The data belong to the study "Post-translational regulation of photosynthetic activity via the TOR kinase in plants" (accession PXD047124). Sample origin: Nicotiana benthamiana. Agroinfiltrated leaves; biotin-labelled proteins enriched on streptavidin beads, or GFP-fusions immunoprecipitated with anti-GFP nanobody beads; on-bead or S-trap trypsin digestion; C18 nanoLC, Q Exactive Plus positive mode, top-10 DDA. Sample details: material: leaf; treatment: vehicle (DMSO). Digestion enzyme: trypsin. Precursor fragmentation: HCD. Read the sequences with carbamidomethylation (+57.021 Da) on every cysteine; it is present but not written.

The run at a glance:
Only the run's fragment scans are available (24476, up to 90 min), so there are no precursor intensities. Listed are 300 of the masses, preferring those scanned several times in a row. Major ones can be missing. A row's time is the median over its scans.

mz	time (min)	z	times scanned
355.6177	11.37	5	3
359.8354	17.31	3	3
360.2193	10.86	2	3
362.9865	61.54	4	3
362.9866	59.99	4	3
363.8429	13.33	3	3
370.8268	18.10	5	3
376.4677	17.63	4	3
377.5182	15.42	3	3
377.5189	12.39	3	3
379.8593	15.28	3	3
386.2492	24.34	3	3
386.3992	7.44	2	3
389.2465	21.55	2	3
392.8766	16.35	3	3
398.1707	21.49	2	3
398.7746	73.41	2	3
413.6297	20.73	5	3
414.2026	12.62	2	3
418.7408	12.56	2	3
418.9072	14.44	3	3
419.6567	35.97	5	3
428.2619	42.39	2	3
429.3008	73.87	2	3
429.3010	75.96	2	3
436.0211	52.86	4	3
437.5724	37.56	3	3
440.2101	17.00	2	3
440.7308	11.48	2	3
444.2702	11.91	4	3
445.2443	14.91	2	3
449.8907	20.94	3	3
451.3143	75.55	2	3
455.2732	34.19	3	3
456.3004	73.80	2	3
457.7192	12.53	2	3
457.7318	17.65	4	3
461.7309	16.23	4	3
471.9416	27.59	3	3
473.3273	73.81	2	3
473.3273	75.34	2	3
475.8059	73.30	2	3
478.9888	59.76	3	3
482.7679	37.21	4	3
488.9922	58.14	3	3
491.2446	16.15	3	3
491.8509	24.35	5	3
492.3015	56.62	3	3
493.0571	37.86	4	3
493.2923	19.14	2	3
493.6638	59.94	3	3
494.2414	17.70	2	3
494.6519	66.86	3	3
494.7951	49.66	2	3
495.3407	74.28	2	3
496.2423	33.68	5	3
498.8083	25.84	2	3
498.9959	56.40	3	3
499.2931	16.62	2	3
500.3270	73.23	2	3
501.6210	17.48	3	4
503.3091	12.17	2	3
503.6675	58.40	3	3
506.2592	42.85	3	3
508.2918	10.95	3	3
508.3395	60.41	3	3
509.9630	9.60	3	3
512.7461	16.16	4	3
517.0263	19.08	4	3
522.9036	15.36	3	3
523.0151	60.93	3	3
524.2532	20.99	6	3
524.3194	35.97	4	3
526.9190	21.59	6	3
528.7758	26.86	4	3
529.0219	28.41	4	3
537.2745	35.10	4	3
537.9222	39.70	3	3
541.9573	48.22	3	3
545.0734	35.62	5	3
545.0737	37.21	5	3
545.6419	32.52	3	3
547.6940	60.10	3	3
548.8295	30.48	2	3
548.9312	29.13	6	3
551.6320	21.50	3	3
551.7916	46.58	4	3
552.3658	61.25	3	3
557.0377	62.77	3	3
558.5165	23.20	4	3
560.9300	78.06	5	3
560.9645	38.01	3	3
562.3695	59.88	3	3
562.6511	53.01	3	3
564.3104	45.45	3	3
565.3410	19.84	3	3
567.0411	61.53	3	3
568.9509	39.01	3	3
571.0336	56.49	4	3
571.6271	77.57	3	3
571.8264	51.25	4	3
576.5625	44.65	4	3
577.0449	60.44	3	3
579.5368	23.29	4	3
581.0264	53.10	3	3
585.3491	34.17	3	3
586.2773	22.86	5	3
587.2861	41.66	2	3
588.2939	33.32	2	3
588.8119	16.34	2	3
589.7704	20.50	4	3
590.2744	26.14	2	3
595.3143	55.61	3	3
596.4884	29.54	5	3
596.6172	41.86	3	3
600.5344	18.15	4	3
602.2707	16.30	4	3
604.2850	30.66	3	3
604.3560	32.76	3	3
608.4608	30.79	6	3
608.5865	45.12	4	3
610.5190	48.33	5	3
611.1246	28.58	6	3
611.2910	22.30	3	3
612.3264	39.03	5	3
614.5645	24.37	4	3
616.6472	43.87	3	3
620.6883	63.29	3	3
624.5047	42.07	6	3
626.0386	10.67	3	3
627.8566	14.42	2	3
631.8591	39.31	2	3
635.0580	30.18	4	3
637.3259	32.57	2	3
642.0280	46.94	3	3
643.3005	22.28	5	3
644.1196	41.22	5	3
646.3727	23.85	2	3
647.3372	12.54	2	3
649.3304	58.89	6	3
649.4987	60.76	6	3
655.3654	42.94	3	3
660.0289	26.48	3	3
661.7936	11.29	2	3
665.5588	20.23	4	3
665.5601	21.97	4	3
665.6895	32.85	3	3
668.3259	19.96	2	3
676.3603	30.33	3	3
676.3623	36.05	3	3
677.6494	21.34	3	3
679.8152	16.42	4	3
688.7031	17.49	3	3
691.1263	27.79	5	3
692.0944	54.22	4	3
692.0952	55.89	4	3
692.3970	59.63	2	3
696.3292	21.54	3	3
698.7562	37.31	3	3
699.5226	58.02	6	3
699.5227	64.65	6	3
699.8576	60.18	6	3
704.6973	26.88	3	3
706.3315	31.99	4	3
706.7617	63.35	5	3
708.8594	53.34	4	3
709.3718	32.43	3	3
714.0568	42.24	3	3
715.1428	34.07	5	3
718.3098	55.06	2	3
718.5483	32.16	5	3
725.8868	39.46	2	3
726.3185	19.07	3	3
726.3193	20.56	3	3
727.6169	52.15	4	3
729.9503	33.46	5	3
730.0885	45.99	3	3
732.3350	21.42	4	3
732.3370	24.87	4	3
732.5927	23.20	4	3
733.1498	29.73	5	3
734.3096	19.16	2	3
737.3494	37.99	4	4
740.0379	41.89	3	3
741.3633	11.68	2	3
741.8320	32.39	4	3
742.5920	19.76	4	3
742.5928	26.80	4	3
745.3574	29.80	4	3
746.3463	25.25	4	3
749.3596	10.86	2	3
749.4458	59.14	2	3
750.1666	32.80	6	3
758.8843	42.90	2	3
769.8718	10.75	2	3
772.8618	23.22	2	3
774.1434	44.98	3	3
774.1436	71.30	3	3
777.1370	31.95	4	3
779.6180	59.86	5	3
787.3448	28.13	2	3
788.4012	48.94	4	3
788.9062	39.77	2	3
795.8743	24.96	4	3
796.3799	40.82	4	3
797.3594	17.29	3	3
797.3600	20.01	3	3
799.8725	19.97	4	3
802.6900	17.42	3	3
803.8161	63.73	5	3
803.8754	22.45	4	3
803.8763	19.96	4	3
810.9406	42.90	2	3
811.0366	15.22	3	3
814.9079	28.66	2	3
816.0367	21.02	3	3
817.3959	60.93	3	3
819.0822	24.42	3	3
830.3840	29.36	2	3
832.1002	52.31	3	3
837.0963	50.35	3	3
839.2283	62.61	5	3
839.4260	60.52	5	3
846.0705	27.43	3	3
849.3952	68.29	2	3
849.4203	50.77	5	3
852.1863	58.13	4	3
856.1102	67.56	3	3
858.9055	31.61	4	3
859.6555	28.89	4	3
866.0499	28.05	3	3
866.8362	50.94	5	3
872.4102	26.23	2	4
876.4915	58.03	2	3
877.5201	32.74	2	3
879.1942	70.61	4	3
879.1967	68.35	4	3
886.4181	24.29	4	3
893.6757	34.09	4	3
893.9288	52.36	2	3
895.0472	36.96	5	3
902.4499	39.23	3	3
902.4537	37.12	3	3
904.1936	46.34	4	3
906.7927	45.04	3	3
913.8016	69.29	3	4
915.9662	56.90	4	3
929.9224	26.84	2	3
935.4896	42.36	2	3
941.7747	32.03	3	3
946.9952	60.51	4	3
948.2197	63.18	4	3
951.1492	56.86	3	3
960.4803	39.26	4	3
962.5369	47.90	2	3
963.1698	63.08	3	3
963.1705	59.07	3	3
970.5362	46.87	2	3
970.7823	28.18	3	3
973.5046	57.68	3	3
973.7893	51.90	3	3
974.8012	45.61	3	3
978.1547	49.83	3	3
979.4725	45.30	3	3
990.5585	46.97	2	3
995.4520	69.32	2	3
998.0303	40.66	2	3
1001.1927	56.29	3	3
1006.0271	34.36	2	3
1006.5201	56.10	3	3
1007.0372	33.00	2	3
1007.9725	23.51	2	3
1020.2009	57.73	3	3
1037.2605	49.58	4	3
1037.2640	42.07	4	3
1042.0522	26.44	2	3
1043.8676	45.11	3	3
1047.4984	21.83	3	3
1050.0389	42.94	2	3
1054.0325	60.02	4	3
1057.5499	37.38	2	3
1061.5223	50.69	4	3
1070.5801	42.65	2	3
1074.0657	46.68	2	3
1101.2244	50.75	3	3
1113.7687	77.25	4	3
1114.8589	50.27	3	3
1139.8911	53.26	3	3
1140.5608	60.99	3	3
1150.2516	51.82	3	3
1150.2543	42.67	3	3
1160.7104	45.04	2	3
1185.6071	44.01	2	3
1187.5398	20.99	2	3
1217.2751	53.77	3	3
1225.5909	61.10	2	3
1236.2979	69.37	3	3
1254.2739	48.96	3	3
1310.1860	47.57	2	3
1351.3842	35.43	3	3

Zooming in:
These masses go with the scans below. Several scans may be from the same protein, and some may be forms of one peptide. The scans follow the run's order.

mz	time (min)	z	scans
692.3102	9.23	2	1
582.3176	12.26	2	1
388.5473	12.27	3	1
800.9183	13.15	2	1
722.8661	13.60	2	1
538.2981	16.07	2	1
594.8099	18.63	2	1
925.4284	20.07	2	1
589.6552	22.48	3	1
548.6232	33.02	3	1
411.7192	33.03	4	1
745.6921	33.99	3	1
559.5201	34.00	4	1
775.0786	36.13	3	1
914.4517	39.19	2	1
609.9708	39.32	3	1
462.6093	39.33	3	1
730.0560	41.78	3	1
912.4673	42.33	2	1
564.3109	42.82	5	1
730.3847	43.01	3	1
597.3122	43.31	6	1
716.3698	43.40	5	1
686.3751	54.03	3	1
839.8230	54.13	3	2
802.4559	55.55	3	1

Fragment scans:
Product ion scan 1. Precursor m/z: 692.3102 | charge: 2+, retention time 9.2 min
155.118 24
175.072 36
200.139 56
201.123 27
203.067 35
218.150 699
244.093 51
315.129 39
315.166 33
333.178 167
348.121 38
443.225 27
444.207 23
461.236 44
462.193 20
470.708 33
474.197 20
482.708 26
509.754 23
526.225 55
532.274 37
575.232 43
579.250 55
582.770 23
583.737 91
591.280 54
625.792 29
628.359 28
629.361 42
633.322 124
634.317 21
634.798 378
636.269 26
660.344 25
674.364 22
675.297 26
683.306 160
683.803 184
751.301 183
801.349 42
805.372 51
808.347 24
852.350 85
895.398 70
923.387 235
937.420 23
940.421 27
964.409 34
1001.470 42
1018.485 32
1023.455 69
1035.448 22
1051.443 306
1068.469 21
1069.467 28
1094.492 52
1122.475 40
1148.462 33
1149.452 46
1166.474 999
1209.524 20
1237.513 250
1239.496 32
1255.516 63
Peak assignments: 218.150 is y2, 333.178 is y3, 461.236 is y4, 532.274 is y5, 633.322 is y6, 805.372 is y8, 1018.485 is y10, 509.754 is y10^2, 591.280 is y11^2, 634.798 is y12^2, 203.067 is b2, 579.250 is b5, 636.269 is b6, 751.301 is b7, 852.350 is b8, 923.387 is b9, 462.193 is b9^2, 1051.443 is b10, 526.225 is b10^2, 1166.474 is b11, 583.737 is b11^2, 1237.513 is b12, 200.139 is y2-18, 201.123 is y2-17, 315.166 is y3-18, 443.225 is y4-18, 444.207 is y4-17, 1001.470 is y10-17, 582.770 is y11-17^2, 625.792 is y12-18^2, 348.121 is b3-18, 1148.462 is b11-18, 1149.452 is b11-17, 575.232 is b11-17^2, 175.072 is a2, 895.398 is a9, 1023.455 is a10, 683.306 is precursor-18^2, 683.803 is precursor-17^2, 244.093 is int QD, 315.129 is int AQD
First choice: DSYGRGDTAQDAK
Match probability: 99%
Source protein: a variant or close relative of Coatomer subunit alpha-1-like (LOC107817576, A0AC58RYI8, Nicotiana tabacum)

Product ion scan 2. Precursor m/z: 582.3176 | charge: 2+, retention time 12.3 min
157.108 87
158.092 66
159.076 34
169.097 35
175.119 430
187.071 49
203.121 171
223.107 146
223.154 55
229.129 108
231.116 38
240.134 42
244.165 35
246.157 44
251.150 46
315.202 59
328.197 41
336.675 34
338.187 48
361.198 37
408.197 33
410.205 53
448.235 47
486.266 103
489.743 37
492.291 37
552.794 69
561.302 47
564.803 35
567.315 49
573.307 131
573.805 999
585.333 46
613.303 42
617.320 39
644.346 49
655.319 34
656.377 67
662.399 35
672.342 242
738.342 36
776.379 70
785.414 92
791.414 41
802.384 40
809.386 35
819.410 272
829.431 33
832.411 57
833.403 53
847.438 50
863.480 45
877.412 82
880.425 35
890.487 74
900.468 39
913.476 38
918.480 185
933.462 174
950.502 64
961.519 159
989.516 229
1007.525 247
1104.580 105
Peak assignments: 175.119 is y1, 246.157 is y2, 492.291 is y4, 662.399 is y6, 863.480 is y9, 950.502 is y10, 1007.525 is y11, 672.342 is b8, 336.675 is b8^2, 819.410 is b9, 410.205 is b9^2, 918.480 is b10, 989.516 is b11, 157.108 is y1-18, 158.092 is y1-17, 229.129 is y2-17, 328.197 is y3-17, 655.319 is b8-17, 802.384 is b9-17, 900.468 is b10-18, 644.346 is a8, 791.414 is a9, 890.487 is a10, 961.519 is a11, 573.307 is precursor-18^2, 573.805 is precursor-17^2, 159.076 is int SA
First choice: RGSGGSAVFVAR
Match probability: 99%
Source protein: Coatomer subunit alpha-1-like (LOC107817576, A0AC58RYI8, Nicotiana tabacum)

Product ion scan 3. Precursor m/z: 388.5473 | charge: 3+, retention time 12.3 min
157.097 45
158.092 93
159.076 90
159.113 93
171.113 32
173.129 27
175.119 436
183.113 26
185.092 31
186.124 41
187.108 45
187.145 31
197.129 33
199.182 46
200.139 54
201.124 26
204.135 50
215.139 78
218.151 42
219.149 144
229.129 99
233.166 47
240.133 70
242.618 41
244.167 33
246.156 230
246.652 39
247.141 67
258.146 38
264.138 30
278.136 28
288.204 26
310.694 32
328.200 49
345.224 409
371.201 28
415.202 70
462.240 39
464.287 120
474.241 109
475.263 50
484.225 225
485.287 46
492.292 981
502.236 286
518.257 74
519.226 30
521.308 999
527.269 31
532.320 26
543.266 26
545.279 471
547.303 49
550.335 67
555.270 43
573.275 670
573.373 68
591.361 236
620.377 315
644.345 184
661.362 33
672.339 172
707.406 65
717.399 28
Same neutral mass as scan 2, in a different charge state and at about the same time. Recurring here: scan 2's b8, y1, y2 and y4.
Peak assignments: 175.119 is y1, 246.156 is y2, 345.224 is y3, 492.292 is y4, 246.652 is y4^2, 591.361 is y5, 415.202 is b5, 502.236 is b6, 573.275 is b7, 672.339 is b8, 158.092 is y1-17, 229.129 is y2-17, 328.200 is y3-17, 475.263 is y4-17, 484.225 is b6-18, 242.618 is b6-18^2, 278.136 is b7-18^2, 474.241 is a6, 545.279 is a7, 644.345 is a8, 159.076 is int SA, 171.113 is int AV, 240.133 is int SAV-18, 258.146 is int SAV
First choice: RGSGGSAVFVAR
Match probability: 99%
Source protein: Coatomer subunit alpha-1-like (LOC107817576, A0AC58RYI8, Nicotiana tabacum)

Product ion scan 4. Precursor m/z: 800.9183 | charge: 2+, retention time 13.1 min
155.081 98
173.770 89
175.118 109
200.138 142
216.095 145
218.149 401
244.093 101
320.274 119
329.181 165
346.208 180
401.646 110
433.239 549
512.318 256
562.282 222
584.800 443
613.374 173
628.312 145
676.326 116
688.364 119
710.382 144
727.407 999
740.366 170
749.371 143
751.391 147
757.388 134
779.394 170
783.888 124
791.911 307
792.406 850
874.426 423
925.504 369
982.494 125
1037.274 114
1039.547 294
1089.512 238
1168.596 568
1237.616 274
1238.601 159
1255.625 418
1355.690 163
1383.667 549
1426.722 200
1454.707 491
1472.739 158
Peak assignments: 218.149 is y2, 346.208 is y3, 433.239 is y4, 562.282 is y5, 676.326 is y6, 874.426 is y8, 1089.512 is y10, 512.318 is b4, 727.407 is b6, 925.504 is b8, 1039.547 is b9, 1168.596 is b10, 584.800 is b10^2, 1255.625 is b11, 628.312 is b11^2, 1383.667 is b12, 1454.707 is b13, 200.138 is y2-18, 329.181 is y3-17, 1426.722 is y13-18, 710.382 is b6-17, 1237.616 is b11-18, 1238.601 is b11-17, 1355.690 is a12, 791.911 is precursor-18^2, 792.406 is precursor-17^2, 216.095 is int TN, 244.093 is int NE
First choice: RLLETNPTNESQAK
Match probability: 99%
Source protein: a variant or close relative of Coatomer subunit alpha-1-like (LOC107817576, A0AC58RYI8, Nicotiana tabacum)

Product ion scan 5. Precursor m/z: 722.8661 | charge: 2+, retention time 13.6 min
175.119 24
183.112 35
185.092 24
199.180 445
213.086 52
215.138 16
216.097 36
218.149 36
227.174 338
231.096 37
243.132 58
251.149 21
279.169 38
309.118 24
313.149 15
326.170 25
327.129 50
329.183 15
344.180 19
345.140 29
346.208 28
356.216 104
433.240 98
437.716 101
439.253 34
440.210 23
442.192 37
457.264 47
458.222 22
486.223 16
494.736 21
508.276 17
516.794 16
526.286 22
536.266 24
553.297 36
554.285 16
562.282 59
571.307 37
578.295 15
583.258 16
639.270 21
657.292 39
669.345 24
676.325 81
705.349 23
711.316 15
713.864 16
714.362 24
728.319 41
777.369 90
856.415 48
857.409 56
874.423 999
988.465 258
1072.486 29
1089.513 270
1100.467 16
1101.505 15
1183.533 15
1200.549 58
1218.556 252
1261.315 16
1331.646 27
Compared with scan 4, the neutral mass is about 156.10 Da lighter. Shared peaks include scan 4's y2, y3, y4, y5, y6, y8 and y10. Moved by the same mass: that scan's b4 to 356.216 (b3 here), b6 to 571.307 (b5 here).
Peak assignments: 218.149 is y2, 346.208 is y3, 433.240 is y4, 562.282 is y5, 676.325 is y6, 777.369 is y7, 874.423 is y8, 437.716 is y8^2, 988.465 is y9, 494.736 is y9^2, 1089.513 is y10, 1218.556 is y11, 1331.646 is y12, 227.174 is b2, 356.216 is b3, 457.264 is b4, 571.307 is b5, 329.183 is y3-17, 856.415 is y8-18, 486.223 is y9-17^2, 1072.486 is y10-17, 1200.549 is y11-18, 439.253 is b4-18, 553.297 is b5-18, 554.285 is b5-17, 199.180 is a2, 713.864 is precursor-18^2, 213.086 is int ET-18, 215.138 is int LE-28, 216.097 is int TN, 231.096 is int ET, 243.132 is int LE, 313.149 is int TNP, 326.170 is int LET-18, 327.129 is int ETN-18, 344.180 is int LET, 345.140 is int ETN, 442.192 is int ETNP, 458.222 is int LETN, 714.362 is precursor-18^2 13C
First choice: LLETNPTNESQAK
Match probability: 99%
Source protein: a variant or close relative of Coatomer subunit alpha-1-like (LOC107817576, A0AC58RYI8, Nicotiana tabacum)

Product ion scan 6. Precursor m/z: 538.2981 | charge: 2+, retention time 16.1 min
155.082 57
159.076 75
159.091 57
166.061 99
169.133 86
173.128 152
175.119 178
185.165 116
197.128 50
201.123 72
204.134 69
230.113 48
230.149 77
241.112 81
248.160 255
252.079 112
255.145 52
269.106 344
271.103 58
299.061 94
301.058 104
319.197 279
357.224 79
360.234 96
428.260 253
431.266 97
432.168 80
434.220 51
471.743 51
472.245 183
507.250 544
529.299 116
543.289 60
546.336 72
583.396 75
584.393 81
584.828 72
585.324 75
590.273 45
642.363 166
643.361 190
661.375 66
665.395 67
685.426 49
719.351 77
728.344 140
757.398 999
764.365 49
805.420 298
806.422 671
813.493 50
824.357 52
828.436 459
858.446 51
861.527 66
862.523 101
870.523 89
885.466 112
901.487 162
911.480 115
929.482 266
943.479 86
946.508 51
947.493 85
Peak assignments: 248.160 is y2, 319.197 is y3, 434.220 is y4, 201.123 is b2, 357.224 is b3, 757.398 is b6, 828.436 is b7, 929.482 is b8, 230.149 is y2-18, 858.446 is y7-17, 911.480 is b8-18, 173.128 is a2, 901.487 is a8, 159.091 is imm W
First choice: SIRVWDATK
Match probability: 99%
Source protein: Coatomer subunit alpha-1-like (LOC107817576, A0AC58RYI8, Nicotiana tabacum)

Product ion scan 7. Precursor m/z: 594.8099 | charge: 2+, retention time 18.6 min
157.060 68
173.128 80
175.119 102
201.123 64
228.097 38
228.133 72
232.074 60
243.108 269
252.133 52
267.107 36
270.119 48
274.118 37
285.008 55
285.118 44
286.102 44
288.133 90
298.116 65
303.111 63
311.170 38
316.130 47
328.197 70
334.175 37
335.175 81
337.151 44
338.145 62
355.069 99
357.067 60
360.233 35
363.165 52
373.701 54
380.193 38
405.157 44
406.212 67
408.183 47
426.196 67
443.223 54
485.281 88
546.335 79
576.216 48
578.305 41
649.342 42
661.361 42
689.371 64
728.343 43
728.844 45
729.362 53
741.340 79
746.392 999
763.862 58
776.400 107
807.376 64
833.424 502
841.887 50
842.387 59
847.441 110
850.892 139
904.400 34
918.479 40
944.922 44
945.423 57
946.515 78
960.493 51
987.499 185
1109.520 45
Peak assignments: 175.119 is y1, 578.305 is y5, 649.342 is y6, 746.392 is y7, 373.701 is y7^2, 833.424 is y8, 946.515 is y9, 243.108 is b3, 443.223 is b5, 729.362 is y7-17, 426.196 is b5-17, 173.128 is int LS-28, 201.123 is int LS, 228.133 is int NL
First choice: AGNLSPAANFAR
Match probability: 99%
Source protein: a variant or close relative of Coatomer subunit alpha-1-like (LOC107817576, A0AC58RYI8, Nicotiana tabacum)

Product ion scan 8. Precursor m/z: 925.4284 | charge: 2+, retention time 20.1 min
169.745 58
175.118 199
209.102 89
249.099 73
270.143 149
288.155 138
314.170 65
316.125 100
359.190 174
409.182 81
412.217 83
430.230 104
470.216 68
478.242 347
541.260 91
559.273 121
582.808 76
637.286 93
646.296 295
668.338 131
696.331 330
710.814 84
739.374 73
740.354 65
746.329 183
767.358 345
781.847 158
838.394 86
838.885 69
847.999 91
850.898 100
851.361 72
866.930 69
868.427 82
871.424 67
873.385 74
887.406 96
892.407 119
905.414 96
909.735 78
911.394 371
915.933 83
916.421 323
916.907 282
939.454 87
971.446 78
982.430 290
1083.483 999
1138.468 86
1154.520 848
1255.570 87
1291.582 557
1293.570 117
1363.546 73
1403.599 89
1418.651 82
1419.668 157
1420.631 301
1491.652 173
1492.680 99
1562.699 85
Peak assignments: -
First choice: unidentified

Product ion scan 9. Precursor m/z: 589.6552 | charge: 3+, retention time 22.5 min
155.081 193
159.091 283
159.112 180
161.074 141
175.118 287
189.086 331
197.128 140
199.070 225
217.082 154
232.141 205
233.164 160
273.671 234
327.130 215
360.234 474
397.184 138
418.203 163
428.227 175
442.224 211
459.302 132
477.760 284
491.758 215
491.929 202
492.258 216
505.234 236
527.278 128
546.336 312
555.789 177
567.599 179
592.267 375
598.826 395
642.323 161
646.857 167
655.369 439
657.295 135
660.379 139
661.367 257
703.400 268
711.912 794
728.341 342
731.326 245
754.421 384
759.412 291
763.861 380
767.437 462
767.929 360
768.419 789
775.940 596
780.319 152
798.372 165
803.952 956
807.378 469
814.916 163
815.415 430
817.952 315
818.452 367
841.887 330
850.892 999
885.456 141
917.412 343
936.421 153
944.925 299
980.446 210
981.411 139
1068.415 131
Peak assignments: 598.826 is y11^2, 655.369 is y12^2, 711.912 is y13^2, 775.940 is y14^2, 217.082 is b2, 768.419 is b14^2, 817.952 is b15^2, 646.857 is y12-17^2, 703.400 is y13-17^2, 199.070 is b2-18, 327.130 is b3-18, 759.412 is b14-18^2, 189.086 is a2, 818.452 is b15^2 13C
First choice: DTQLIPIRRPGSNSVN
Match probability: 90%
Source protein: Coatomer subunit alpha-1-like (LOC107817576, A0AC58RYI8, Nicotiana tabacum)

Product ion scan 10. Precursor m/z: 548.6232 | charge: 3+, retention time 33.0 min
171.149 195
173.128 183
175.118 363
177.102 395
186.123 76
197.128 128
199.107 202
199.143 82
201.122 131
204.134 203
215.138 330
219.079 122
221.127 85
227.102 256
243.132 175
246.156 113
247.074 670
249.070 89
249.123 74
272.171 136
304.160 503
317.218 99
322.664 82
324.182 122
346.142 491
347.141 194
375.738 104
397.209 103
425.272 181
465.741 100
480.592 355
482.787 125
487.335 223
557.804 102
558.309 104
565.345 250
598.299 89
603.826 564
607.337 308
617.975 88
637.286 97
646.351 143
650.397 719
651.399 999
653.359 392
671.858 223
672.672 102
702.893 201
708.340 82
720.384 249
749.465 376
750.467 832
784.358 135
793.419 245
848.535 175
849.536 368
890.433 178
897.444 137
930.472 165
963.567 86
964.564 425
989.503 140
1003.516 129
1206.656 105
Peak assignments: 175.118 is y1, 304.160 is y2, 646.351 is y5, 793.419 is y6, 397.209 is y6^2, 930.472 is y7, 465.741 is y7^2, 557.804 is y9^2, 607.337 is y10^2, 671.858 is y11^2, 720.384 is y12^2, 480.592 is y12^3, 177.102 is a2, 558.309 is y9^2 13C
First choice: GFPEVALHFVKDER
Match probability: 99%
Source protein: Coatomer subunit alpha-1-like (LOC107817576, A0AC58RYI8, Nicotiana tabacum)

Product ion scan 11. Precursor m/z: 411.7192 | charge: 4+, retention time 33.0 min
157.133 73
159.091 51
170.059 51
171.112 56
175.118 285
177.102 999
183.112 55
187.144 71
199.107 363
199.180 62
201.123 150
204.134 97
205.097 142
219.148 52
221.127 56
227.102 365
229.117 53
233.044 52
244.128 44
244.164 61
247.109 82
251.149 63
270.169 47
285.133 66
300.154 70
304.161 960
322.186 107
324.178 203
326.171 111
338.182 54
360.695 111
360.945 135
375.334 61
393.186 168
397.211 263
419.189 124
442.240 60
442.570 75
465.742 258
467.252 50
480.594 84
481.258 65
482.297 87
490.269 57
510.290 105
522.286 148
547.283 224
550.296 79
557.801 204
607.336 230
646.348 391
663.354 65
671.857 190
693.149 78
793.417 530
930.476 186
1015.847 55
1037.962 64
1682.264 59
The same neutral mass as scan 10, in a different charge state and at about the same time. The peaks in common include that scan's y6, y6^2, y7, y7^2, y9^2, y10^2, y11^2 and y12^3.
Peak assignments: 175.118 is y1, 304.161 is y2, 419.189 is y3, 547.283 is y4, 646.348 is y5, 793.417 is y6, 397.211 is y6^2, 930.476 is y7, 465.742 is y7^2, 522.286 is y8^2, 557.801 is y9^2, 607.336 is y10^2, 671.857 is y11^2, 480.594 is y12^3, 360.695 is y12^4, 205.097 is b2, 177.102 is a2, 171.112 is int VA, 199.107 is int PE-28, 201.123 is int EV-28, 227.102 is int PE, 229.117 is int EV, 244.128 is int KD, 251.149 is int LH, 285.133 is int HF, 300.154 is int EVA, 322.186 is int ALH, 326.171 is int PEV, 510.290 is int PEVAL, 360.945 is y12^4 13C
First choice: GFPEVALHFVKDER
Match probability: 99%
Source protein: Coatomer subunit alpha-1-like (LOC107817576, A0AC58RYI8, Nicotiana tabacum)

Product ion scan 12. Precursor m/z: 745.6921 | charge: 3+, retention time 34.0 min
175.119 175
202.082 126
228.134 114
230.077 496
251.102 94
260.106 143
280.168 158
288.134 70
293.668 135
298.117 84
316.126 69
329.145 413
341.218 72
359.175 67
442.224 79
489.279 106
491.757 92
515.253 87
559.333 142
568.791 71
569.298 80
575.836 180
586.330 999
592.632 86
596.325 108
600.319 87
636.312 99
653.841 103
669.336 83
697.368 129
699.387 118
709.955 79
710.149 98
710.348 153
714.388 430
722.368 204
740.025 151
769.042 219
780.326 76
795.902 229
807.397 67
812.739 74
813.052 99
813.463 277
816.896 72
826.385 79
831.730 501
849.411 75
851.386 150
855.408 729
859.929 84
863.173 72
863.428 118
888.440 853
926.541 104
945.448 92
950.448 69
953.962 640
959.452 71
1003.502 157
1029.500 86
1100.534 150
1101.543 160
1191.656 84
Peak assignments: 175.119 is y1, 559.333 is y4, 280.168 is y4^2, 1191.656 is y10, 596.325 is y10^2, 653.841 is y11^2, 722.368 is y12^2, 795.902 is y13^2, 859.929 is y14^2, 888.440 is y15^2, 953.962 is y16^2, 636.312 is y16^3, 1003.502 is y17^2, 669.336 is y17^3, 230.077 is b2, 329.145 is b3, 945.448 is y16-17^2, 202.082 is a2
First choice: NDVMGQFHDALYLGDVRER
Match probability: 99%
Source protein: a variant or close relative of Coatomer subunit alpha-1-like (LOC107817576, A0AC58RYI8, Nicotiana tabacum)

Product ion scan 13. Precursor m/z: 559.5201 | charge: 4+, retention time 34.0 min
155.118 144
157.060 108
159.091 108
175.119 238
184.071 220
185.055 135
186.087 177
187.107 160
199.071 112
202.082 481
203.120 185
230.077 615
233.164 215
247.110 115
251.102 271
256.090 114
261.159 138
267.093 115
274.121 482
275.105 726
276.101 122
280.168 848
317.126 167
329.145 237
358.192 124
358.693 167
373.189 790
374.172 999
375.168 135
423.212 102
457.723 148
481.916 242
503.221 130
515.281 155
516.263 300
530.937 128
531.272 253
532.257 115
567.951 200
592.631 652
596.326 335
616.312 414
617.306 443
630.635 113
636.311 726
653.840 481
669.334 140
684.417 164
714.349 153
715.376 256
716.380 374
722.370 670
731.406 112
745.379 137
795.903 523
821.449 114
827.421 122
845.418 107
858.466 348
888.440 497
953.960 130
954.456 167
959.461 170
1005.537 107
Same neutral mass as scan 12, in a different charge state and at about the same time. The peaks in common include that scan's y10^2, y11^2, y12^2, y13^2, y15^2, y16^2, y16^3 and y17^3.
Peak assignments: 175.119 is y1, 280.168 is y4^2, 596.326 is y10^2, 653.840 is y11^2, 722.370 is y12^2, 481.916 is y12^3, 795.903 is y13^2, 530.937 is y13^3, 888.440 is y15^2, 592.631 is y15^3, 953.960 is y16^2, 636.311 is y16^3, 669.334 is y17^3, 230.077 is b2, 329.145 is b3, 714.349 is y6-17, 202.082 is a2, 186.087 is int GQ, 317.126 is int MGQ, 954.456 is y16^2 13C
First choice: NDVMGQFHDALYLGDVRER
Match probability: 99%
Source protein: a variant or close relative of Coatomer subunit alpha-1-like (LOC107817576, A0AC58RYI8, Nicotiana tabacum)

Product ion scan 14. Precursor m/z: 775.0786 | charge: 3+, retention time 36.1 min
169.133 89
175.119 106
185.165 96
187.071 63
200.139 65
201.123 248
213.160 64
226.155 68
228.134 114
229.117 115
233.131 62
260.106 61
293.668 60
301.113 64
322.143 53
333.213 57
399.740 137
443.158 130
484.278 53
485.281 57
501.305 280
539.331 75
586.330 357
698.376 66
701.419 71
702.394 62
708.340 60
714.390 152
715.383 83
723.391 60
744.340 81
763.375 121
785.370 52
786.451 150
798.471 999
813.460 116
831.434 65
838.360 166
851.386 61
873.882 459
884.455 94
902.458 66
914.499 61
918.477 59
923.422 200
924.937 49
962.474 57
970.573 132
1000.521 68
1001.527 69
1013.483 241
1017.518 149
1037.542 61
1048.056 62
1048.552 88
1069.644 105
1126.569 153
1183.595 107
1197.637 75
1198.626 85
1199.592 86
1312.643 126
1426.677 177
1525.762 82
Peak assignments: 501.305 is y4, 701.419 is y6, 798.471 is y7, 399.740 is y7^2, 1048.056 is y19^2, 229.117 is b2, 698.376 is b6, 1312.643 is b12, 1426.677 is b13, 1525.762 is b14, 763.375 is b14^2, 484.278 is y4-17, 201.123 is a2, 1048.552 is y19^2 13C
First choice: DIAERLAEELGDNVPSLPKEK
Match probability: 90%
Source protein: a variant or close relative of Coatomer subunit alpha-1-like (LOC107817576, A0AC58RYI8, Nicotiana tabacum)

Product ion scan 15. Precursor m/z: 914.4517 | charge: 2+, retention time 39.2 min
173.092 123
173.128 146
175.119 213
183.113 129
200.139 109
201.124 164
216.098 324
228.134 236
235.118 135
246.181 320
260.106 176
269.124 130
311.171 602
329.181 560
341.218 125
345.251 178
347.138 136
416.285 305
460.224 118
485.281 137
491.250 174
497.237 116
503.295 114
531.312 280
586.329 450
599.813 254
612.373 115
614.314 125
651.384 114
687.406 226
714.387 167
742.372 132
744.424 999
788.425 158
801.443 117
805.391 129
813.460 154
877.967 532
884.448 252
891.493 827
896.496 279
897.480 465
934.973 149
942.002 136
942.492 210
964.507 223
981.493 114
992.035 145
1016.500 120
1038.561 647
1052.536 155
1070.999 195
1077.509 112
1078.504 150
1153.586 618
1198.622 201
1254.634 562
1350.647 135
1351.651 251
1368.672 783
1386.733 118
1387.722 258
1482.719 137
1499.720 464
Peak assignments: 246.181 is y2, 345.251 is y3, 416.285 is y4, 531.312 is y5, 687.406 is y7, 744.424 is y8, 891.493 is y9, 1038.561 is y10, 1153.586 is y11, 1254.634 is y12, 1368.672 is y13, 1499.720 is y14, 201.124 is b2, 329.181 is b3, 460.224 is b4, 612.373 is y6-18, 1351.651 is y13-17, 805.391 is y15-18^2, 183.113 is b2-18, 311.171 is b3-18, 173.128 is a2, 216.098 is int SQ, 260.106 is int QM, 347.138 is int SQM
First choice: LSQMNTDFFGGVDAVVK
Match probability: 99%
Source protein: Coatomer subunit alpha-1-like (LOC107817576, A0AC58RYI8, Nicotiana tabacum)

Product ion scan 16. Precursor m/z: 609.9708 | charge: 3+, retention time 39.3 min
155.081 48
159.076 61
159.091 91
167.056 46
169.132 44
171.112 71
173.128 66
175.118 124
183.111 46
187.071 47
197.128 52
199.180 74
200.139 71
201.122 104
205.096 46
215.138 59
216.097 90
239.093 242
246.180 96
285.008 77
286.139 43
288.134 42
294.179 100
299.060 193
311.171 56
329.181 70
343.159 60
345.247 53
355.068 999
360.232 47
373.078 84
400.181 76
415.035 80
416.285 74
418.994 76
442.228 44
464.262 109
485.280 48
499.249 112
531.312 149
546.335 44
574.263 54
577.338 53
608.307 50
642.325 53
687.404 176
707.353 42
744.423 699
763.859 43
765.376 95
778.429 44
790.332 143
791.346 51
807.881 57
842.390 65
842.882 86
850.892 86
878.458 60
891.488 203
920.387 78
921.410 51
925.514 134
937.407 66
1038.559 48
Same neutral mass as scan 15, at another charge and at about the same time. The peaks in common include scan 15's y2, y3, y4, y5, y7, y8, y9 and y10.
Peak assignments: 246.180 is y2, 345.247 is y3, 173.128 is y3^2, 416.285 is y4, 531.312 is y5, 687.404 is y7, 744.423 is y8, 891.488 is y9, 1038.559 is y10, 201.122 is b2, 329.181 is b3, 574.263 is b5, 790.332 is b7, 937.407 is b8, 183.111 is b2-18, 311.171 is b3-18, 920.387 is b8-17, 286.139 is int VDA, 343.159 is int GVDA
First choice: LSQMNTDFFGGVDAVVK
Match probability: 99%
Source protein: Coatomer subunit alpha-1-like (LOC107817576, A0AC58RYI8, Nicotiana tabacum)

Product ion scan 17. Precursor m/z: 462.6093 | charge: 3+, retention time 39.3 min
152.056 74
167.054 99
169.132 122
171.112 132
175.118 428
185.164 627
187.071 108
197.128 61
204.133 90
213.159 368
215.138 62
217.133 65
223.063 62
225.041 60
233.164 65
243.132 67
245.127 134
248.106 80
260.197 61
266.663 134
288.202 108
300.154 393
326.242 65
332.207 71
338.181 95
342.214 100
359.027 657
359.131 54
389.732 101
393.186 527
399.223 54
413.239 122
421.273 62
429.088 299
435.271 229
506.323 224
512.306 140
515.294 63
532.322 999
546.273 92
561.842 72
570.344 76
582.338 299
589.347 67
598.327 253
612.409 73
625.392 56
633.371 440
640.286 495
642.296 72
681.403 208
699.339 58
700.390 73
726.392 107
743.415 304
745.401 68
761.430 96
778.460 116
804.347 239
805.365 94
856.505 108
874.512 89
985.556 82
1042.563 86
Peak assignments: 175.118 is y1, 288.202 is y2, 435.271 is y3, 532.322 is y4, 266.663 is y4^2, 633.371 is y5, 761.430 is y6, 874.512 is y7, 213.159 is b2, 326.242 is b3, 512.306 is b5, 625.392 is b6, 515.294 is y4-17, 743.415 is y6-18, 856.505 is y7-18, 1042.563 is y9-18, 185.164 is a2, 171.112 is int LG, 187.071 is int GE, 215.138 is int EL-28, 217.133 is int PF-28, 243.132 is int EL, 245.127 is int PF, 300.154 is int LGE, 399.223 is int VLGE, 413.239 is int LGEL
First choice: IVLGELQTPFIR
Match probability: 99%
Source protein: a variant or close relative of Coatomer subunit alpha-1-like (LOC107817576, A0AC58RYI8, Nicotiana tabacum)

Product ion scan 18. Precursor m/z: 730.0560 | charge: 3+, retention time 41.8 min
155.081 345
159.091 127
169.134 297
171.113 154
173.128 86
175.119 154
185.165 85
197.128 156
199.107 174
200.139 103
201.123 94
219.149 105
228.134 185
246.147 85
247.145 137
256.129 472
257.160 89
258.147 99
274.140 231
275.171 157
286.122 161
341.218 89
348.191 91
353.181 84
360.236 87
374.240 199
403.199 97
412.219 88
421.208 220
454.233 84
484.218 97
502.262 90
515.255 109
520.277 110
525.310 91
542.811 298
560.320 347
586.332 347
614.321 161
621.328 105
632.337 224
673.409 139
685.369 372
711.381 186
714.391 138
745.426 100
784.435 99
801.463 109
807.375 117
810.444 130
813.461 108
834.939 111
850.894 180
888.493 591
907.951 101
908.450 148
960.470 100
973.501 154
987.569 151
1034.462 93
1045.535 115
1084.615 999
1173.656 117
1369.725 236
Peak assignments: 275.171 is y2, 374.240 is y3, 560.320 is y4, 673.409 is y5, 801.463 is y6, 888.493 is y7, 987.569 is y8, 1084.615 is y9, 542.811 is y9^2, 1369.725 is y12, 685.369 is y12^2, 834.939 is y15^2, 274.140 is b3, 421.208 is b4, 520.277 is b5, 621.328 is b6, 973.501 is b10, 257.160 is y2-18, 258.147 is y2-17, 784.435 is y6-17, 256.129 is b3-18, 403.199 is b4-18, 502.262 is b5-18, 246.147 is a3, 155.081 is int PG, 169.134 is int PV-28, 171.113 is int TP-28, 173.128 is int VT-28, 197.128 is int PV, 199.107 is int TP, 200.139 is int VQ-28, 201.123 is int VT, 219.149 is int VF-28, 228.134 is int VQ, 247.145 is int VF, 286.122 is int PGM, 348.191 is int FVT, 353.181 is int PTPG, 412.219 is int PVSQ, 711.381 is int PVSQIW, 159.091 is imm W
First choice: SSVFVTPTPGMPVSQIWVQK
Match probability: 99%
Source protein: Coatomer subunit alpha-1-like (LOC107817576, A0AC58RYI8, Nicotiana tabacum)

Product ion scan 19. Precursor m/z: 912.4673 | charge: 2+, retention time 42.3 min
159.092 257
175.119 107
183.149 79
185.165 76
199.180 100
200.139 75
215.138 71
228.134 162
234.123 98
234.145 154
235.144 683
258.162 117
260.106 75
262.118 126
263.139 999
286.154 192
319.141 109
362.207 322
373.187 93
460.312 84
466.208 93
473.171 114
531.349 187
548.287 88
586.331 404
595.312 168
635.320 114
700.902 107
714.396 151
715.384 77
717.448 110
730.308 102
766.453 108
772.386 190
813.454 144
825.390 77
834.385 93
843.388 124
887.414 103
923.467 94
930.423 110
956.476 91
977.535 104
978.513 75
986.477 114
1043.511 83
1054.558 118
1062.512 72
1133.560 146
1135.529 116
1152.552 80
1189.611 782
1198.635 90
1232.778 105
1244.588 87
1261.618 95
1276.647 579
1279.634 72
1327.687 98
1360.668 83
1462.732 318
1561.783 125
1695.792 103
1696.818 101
Peak assignments: 234.145 is y2, 460.312 is y4, 531.349 is y5, 717.448 is y7, 977.535 is y9, 1189.611 is y11, 595.312 is y11^2, 1276.647 is y12, 1462.732 is y13, 1561.783 is y14, 263.139 is b2, 362.207 is b3, 548.287 is b4, 635.320 is b5, 772.386 is y14-18^2, 235.144 is a2, 258.162 is int VW-28, 286.154 is int VW, 373.187 is int VWS, 473.171 is int PDME, 159.092 is imm W
First choice: YVVWSPDMESVALLSK
Match probability: 99%
Source protein: Coatomer subunit alpha-1-like (LOC107817576, A0AC58RYI8, Nicotiana tabacum)

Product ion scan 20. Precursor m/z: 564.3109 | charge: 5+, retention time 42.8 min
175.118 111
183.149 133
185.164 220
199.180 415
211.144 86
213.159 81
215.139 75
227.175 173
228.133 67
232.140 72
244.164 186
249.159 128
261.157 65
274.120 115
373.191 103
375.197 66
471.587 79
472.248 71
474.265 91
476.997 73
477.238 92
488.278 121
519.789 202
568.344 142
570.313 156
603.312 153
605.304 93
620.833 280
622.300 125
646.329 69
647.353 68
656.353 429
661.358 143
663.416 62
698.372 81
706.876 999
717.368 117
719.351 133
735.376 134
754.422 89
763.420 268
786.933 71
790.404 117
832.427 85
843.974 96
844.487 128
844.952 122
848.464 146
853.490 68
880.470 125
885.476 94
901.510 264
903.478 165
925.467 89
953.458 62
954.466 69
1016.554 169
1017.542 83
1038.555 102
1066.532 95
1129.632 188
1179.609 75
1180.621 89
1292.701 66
Peak assignments: 175.118 is y1, 375.197 is y3, 488.278 is y4, 603.312 is y5, 844.487 is y7, 901.510 is y8, 519.789 is y9^2, 570.313 is y10^2, 620.833 is y11^2, 656.353 is y12^2, 706.876 is y13^2, 471.587 is y13^3, 763.420 is y14^2, 844.952 is y15^2, 880.470 is y16^2, 227.175 is b2, 735.376 is b7, 848.464 is b8, 1129.632 is b11, 1292.701 is b12, 647.353 is y12-18^2, 698.372 is y13-17^2, 754.422 is y14-18^2, 717.368 is b7-18, 199.180 is a2, 183.149 is int LP-28, 211.144 is int LP, 215.139 is int IT
First choice: ILENAGHLPLAYITATTHGLKDIAER
Match probability: 99%
Source protein: a variant or close relative of Coatomer subunit alpha-1-like (LOC107817576, A0AC58RYI8, Nicotiana tabacum)

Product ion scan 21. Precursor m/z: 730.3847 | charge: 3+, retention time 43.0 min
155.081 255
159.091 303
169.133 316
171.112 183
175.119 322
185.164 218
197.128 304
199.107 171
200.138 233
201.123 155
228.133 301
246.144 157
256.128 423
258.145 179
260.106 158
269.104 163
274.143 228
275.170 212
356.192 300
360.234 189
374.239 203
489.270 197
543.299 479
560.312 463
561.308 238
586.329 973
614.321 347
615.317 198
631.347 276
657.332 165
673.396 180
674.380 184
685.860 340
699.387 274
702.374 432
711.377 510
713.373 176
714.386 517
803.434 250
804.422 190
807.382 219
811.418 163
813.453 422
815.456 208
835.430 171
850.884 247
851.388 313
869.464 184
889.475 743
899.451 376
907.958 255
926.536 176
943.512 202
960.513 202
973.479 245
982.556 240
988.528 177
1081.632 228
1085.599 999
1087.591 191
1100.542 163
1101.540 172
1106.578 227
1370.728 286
Against scan 18, this peptide measures about 0.99 Da heavier. The peaks in common include scan 18's b3, y2, y3, y4 and y5. Moved by the same mass, divided by the ion's charge: that scan's y7 to 889.475, y9 to 1085.599, y9^2 to 543.299, y12 to 1370.728, y12^2 to 685.860.
Peak assignments: 275.170 is y2, 374.239 is y3, 560.312 is y4, 673.396 is y5, 889.475 is y7, 988.528 is y8, 1085.599 is y9, 543.299 is y9^2, 1370.728 is y12, 685.860 is y12^2, 835.430 is y15^2, 274.143 is b3, 258.145 is y2-17, 256.128 is b3-18, 246.144 is a3, 159.091 is imm W
First choice: SSVFVTPTPGMPVSQ[Deamidated]IWVQK
Match probability: 95%
Source protein: Coatomer subunit alpha-1-like (LOC107817576, A0AC58RYI8, Nicotiana tabacum)

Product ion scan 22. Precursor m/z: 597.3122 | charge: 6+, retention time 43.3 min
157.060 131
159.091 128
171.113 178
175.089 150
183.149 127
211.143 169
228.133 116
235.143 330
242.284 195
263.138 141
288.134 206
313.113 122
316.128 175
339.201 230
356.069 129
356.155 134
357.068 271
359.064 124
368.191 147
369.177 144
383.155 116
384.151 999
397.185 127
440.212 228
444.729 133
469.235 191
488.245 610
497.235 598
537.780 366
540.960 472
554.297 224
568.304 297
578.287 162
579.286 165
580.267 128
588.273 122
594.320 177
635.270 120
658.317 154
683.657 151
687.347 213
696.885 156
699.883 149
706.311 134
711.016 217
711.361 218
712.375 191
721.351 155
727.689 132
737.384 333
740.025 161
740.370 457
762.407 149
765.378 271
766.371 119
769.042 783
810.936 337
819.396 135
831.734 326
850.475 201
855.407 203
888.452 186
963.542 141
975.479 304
Peak assignments: 888.452 is y8, 444.729 is y8^2, 975.479 is y9, 488.245 is y9^2, 537.780 is y10^2, 594.320 is y11^2, 263.138 is b2, 235.143 is a2, 159.091 is imm W
First choice: YVLEGHDRGVNWASFHPTLPLIVSGADDRQVK via the M+2 peak
Match probability: 45%
Could also be: YVLEGHDRGVN[Deamidated]WASFHPTLPLIVSGADDRQVK via the M+1 peak (prob. 5%)
The 1 Da shift has two readings: isotope or deamidation.
Source protein: Coatomer subunit alpha-1-like (LOC107817576, A0AC58RYI8, Nicotiana tabacum), if the peptide is right

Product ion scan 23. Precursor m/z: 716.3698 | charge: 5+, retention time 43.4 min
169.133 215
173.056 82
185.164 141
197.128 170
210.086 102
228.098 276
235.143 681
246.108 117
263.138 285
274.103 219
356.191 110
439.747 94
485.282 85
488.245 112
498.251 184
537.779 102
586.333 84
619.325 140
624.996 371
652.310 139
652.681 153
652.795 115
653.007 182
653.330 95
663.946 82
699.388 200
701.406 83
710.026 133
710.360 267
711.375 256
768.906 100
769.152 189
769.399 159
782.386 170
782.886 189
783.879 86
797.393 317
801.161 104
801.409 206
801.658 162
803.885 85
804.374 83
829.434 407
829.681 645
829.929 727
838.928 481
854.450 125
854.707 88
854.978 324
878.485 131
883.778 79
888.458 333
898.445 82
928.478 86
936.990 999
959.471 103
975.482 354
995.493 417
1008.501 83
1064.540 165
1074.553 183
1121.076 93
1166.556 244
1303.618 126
Peak assignments: 888.458 is y8, 975.482 is y9, 488.245 is y9^2, 1074.553 is y10, 537.779 is y10^2, 699.388 is y13^2, 854.978 is y16^2, 663.946 is y30^5, 263.138 is b2, 235.143 is a2
First choice: YVLEGHDRGVN[Deamidated]WASFHPTLPLIVSGADDRQVK
Match probability: 45%
Could also be: YVLEGHDRGVNWASFHPTLPLIVSGADDRQVK via the M+1 peak (prob. 15%)
The 1 Da shift has two readings: isotope or deamidation.
Source protein: Coatomer subunit alpha-1-like (LOC107817576, A0AC58RYI8, Nicotiana tabacum), if the peptide is right

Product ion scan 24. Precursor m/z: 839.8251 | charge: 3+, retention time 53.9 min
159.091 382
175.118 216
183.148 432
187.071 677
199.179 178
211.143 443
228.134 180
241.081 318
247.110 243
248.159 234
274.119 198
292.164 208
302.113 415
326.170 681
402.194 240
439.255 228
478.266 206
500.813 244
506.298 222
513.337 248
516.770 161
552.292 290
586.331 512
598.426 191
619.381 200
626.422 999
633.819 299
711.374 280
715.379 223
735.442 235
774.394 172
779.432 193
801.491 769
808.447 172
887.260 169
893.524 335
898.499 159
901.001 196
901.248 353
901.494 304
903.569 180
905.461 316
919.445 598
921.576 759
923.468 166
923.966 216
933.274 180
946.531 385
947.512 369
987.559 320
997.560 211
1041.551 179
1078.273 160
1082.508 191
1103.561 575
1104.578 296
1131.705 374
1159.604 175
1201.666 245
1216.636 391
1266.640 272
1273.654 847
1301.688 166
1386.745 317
Peak assignments: 248.159 is y2, 478.266 is y4, 801.491 is y7, 987.559 is y8, 1159.604 is y10, 1216.636 is y11, 1273.654 is y12, 1386.745 is y13, 946.531 is y18^2, 513.337 is b5, 626.422 is b6, 921.576 is b9, 1131.705 is b11, 903.569 is b9-18, 500.813 is b10-18^2, 898.499 is b18-18^2, 598.426 is a6, 228.134 is int LGG, 506.298 is int PPTPI, 619.381 is int PPTPIL, 159.091 is imm W
First choice: KASLLLPPTPILGGGDWPLLMVTK
Match probability: 90%
Source protein: Coatomer subunit alpha-1-like (LOC107817576, A0AC58RYI8, Nicotiana tabacum)

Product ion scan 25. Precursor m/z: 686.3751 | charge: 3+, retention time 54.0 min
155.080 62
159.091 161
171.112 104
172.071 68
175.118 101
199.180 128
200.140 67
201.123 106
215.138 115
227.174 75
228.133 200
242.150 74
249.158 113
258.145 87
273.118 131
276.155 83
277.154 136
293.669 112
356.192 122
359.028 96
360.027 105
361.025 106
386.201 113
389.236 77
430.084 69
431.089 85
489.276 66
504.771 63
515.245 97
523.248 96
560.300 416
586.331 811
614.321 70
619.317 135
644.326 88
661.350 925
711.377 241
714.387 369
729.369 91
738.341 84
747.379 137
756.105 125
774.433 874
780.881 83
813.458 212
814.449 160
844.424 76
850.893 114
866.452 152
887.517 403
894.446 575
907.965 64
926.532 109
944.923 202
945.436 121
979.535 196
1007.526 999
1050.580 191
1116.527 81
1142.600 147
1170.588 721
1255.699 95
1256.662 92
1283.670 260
Peak assignments: 276.155 is y2, 389.236 is y3, 560.300 is y5, 661.350 is y6, 774.433 is y7, 887.517 is y8, 1050.580 is y9, 747.379 is b6, 894.446 is b7, 1007.526 is b8, 1170.588 is b9, 1283.670 is b10, 258.145 is y2-18, 644.326 is y6-17, 729.369 is b6-18, 866.452 is a7, 979.535 is a8, 1142.600 is a9, 172.071 is int GN, 199.180 is int LI-28, 200.140 is int NL-28, 201.123 is int LS, 215.138 is int IT, 227.174 is int LI, 228.133 is int NL, 249.158 is int LY-28, 273.118 is int TGN, 277.154 is int LY, 386.201 is int ITGN
First choice: NFERLSFLYLITGNLEK
Match probability: 99%
Source protein: Coatomer subunit alpha-1-like (LOC107817576, A0AC58RYI8, Nicotiana tabacum)

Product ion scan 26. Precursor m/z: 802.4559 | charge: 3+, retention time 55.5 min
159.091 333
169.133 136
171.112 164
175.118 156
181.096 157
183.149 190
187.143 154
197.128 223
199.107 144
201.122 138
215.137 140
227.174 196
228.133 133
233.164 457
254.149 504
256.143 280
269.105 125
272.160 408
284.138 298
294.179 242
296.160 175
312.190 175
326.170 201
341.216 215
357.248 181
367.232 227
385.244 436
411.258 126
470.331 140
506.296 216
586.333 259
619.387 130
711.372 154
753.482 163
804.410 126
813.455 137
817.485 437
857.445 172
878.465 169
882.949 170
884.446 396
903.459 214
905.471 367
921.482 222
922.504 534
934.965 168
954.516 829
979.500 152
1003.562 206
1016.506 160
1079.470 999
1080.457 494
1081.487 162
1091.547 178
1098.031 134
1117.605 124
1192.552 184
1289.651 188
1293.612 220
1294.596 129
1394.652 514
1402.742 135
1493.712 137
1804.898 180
Peak assignments: 817.485 is y7, 1003.562 is y8, 1289.651 is y12, 1402.742 is y13, 954.516 is y18^2, 272.160 is b3, 385.244 is b4, 753.482 is y7-64, 254.149 is b3-18, 367.232 is b4-18, 357.248 is a4, 228.133 is int LGG, 294.179 is int TPI-18, 296.160 is int PPT, 312.190 is int TPI, 341.216 is int ILGG, 506.296 is int PPTPI, 159.091 is imm W
First choice: ASLLLPPTPILGGGDWPLLM[Oxidation]VTK
Match probability: 90%
Source protein: Coatomer subunit alpha-1-like (LOC107817576, A0AC58RYI8, Nicotiana tabacum)

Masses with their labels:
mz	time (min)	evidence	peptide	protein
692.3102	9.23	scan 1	DSYGRGDTAQDAK	a variant or close relative of Coatomer subunit alpha-1-like (A0AC58RYI8)
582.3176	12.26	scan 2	RGSGGSAVFVAR	Coatomer subunit alpha-1-like (A0AC58RYI8)
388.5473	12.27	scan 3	RGSGGSAVFVAR	Coatomer subunit alpha-1-like (A0AC58RYI8)
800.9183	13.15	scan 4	RLLETNPTNESQAK	a variant or close relative of Coatomer subunit alpha-1-like (A0AC58RYI8)
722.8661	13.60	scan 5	LLETNPTNESQAK	a variant or close relative of Coatomer subunit alpha-1-like (A0AC58RYI8)
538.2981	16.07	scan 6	SIRVWDATK	Coatomer subunit alpha-1-like (A0AC58RYI8)
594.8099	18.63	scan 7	AGNLSPAANFAR	a variant or close relative of Coatomer subunit alpha-1-like (A0AC58RYI8)
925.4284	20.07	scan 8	no label	-
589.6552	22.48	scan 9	DTQLIPIRRPGSNSVN	Coatomer subunit alpha-1-like (A0AC58RYI8)
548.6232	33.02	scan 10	GFPEVALHFVKDER	Coatomer subunit alpha-1-like (A0AC58RYI8)
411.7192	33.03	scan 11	GFPEVALHFVKDER	Coatomer subunit alpha-1-like (A0AC58RYI8)
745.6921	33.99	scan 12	NDVMGQFHDALYLGDVRER	a variant or close relative of Coatomer subunit alpha-1-like (A0AC58RYI8)
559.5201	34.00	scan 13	NDVMGQFHDALYLGDVRER	a variant or close relative of Coatomer subunit alpha-1-like (A0AC58RYI8)
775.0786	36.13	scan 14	DIAERLAEELGDNVPSLPKEK	a variant or close relative of Coatomer subunit alpha-1-like (A0AC58RYI8)
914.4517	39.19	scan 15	LSQMNTDFFGGVDAVVK	Coatomer subunit alpha-1-like (A0AC58RYI8)
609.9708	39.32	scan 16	LSQMNTDFFGGVDAVVK	Coatomer subunit alpha-1-like (A0AC58RYI8)
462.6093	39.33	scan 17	IVLGELQTPFIR	a variant or close relative of Coatomer subunit alpha-1-like (A0AC58RYI8)
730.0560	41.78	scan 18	SSVFVTPTPGMPVSQIWVQK	Coatomer subunit alpha-1-like (A0AC58RYI8)
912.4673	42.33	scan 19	YVVWSPDMESVALLSK	Coatomer subunit alpha-1-like (A0AC58RYI8)
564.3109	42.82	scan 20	ILENAGHLPLAYITATTHGLKDIAER	a variant or close relative of Coatomer subunit alpha-1-like (A0AC58RYI8)
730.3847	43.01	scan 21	SSVFVTPTPGMPVSQ[Deamidated]IWVQK	Coatomer subunit alpha-1-like (A0AC58RYI8)
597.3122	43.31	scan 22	YVLEGHDRGVNWASFHPTLPLIVSGADDRQVK via the M+2 peak (only a guess)	Coatomer subunit alpha-1-like (A0AC58RYI8), if the peptide is right
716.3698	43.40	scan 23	YVLEGHDRGVN[Deamidated]WASFHPTLPLIVSGADDRQVK (only a guess)	Coatomer subunit alpha-1-like (A0AC58RYI8), if the peptide is right
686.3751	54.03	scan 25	NFERLSFLYLITGNLEK	Coatomer subunit alpha-1-like (A0AC58RYI8)
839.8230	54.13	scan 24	KASLLLPPTPILGGGDWPLLMVTK	Coatomer subunit alpha-1-like (A0AC58RYI8)
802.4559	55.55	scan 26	ASLLLPPTPILGGGDWPLLM[Oxidation]VTK	Coatomer subunit alpha-1-like (A0AC58RYI8)

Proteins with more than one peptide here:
- Scans 1, 2, 3, 4, 5, 6, 7, 9, 10, 11, 12, 13, 14, 15, 16, 17, 18, 19, 20, 21, 24, 25 and 26: 18 peptides of Coatomer subunit alpha-1-like (LOC107817576, A0AC58RYI8, Nicotiana tabacum) or of its close relatives. Scans 22 and 23 may belong here too.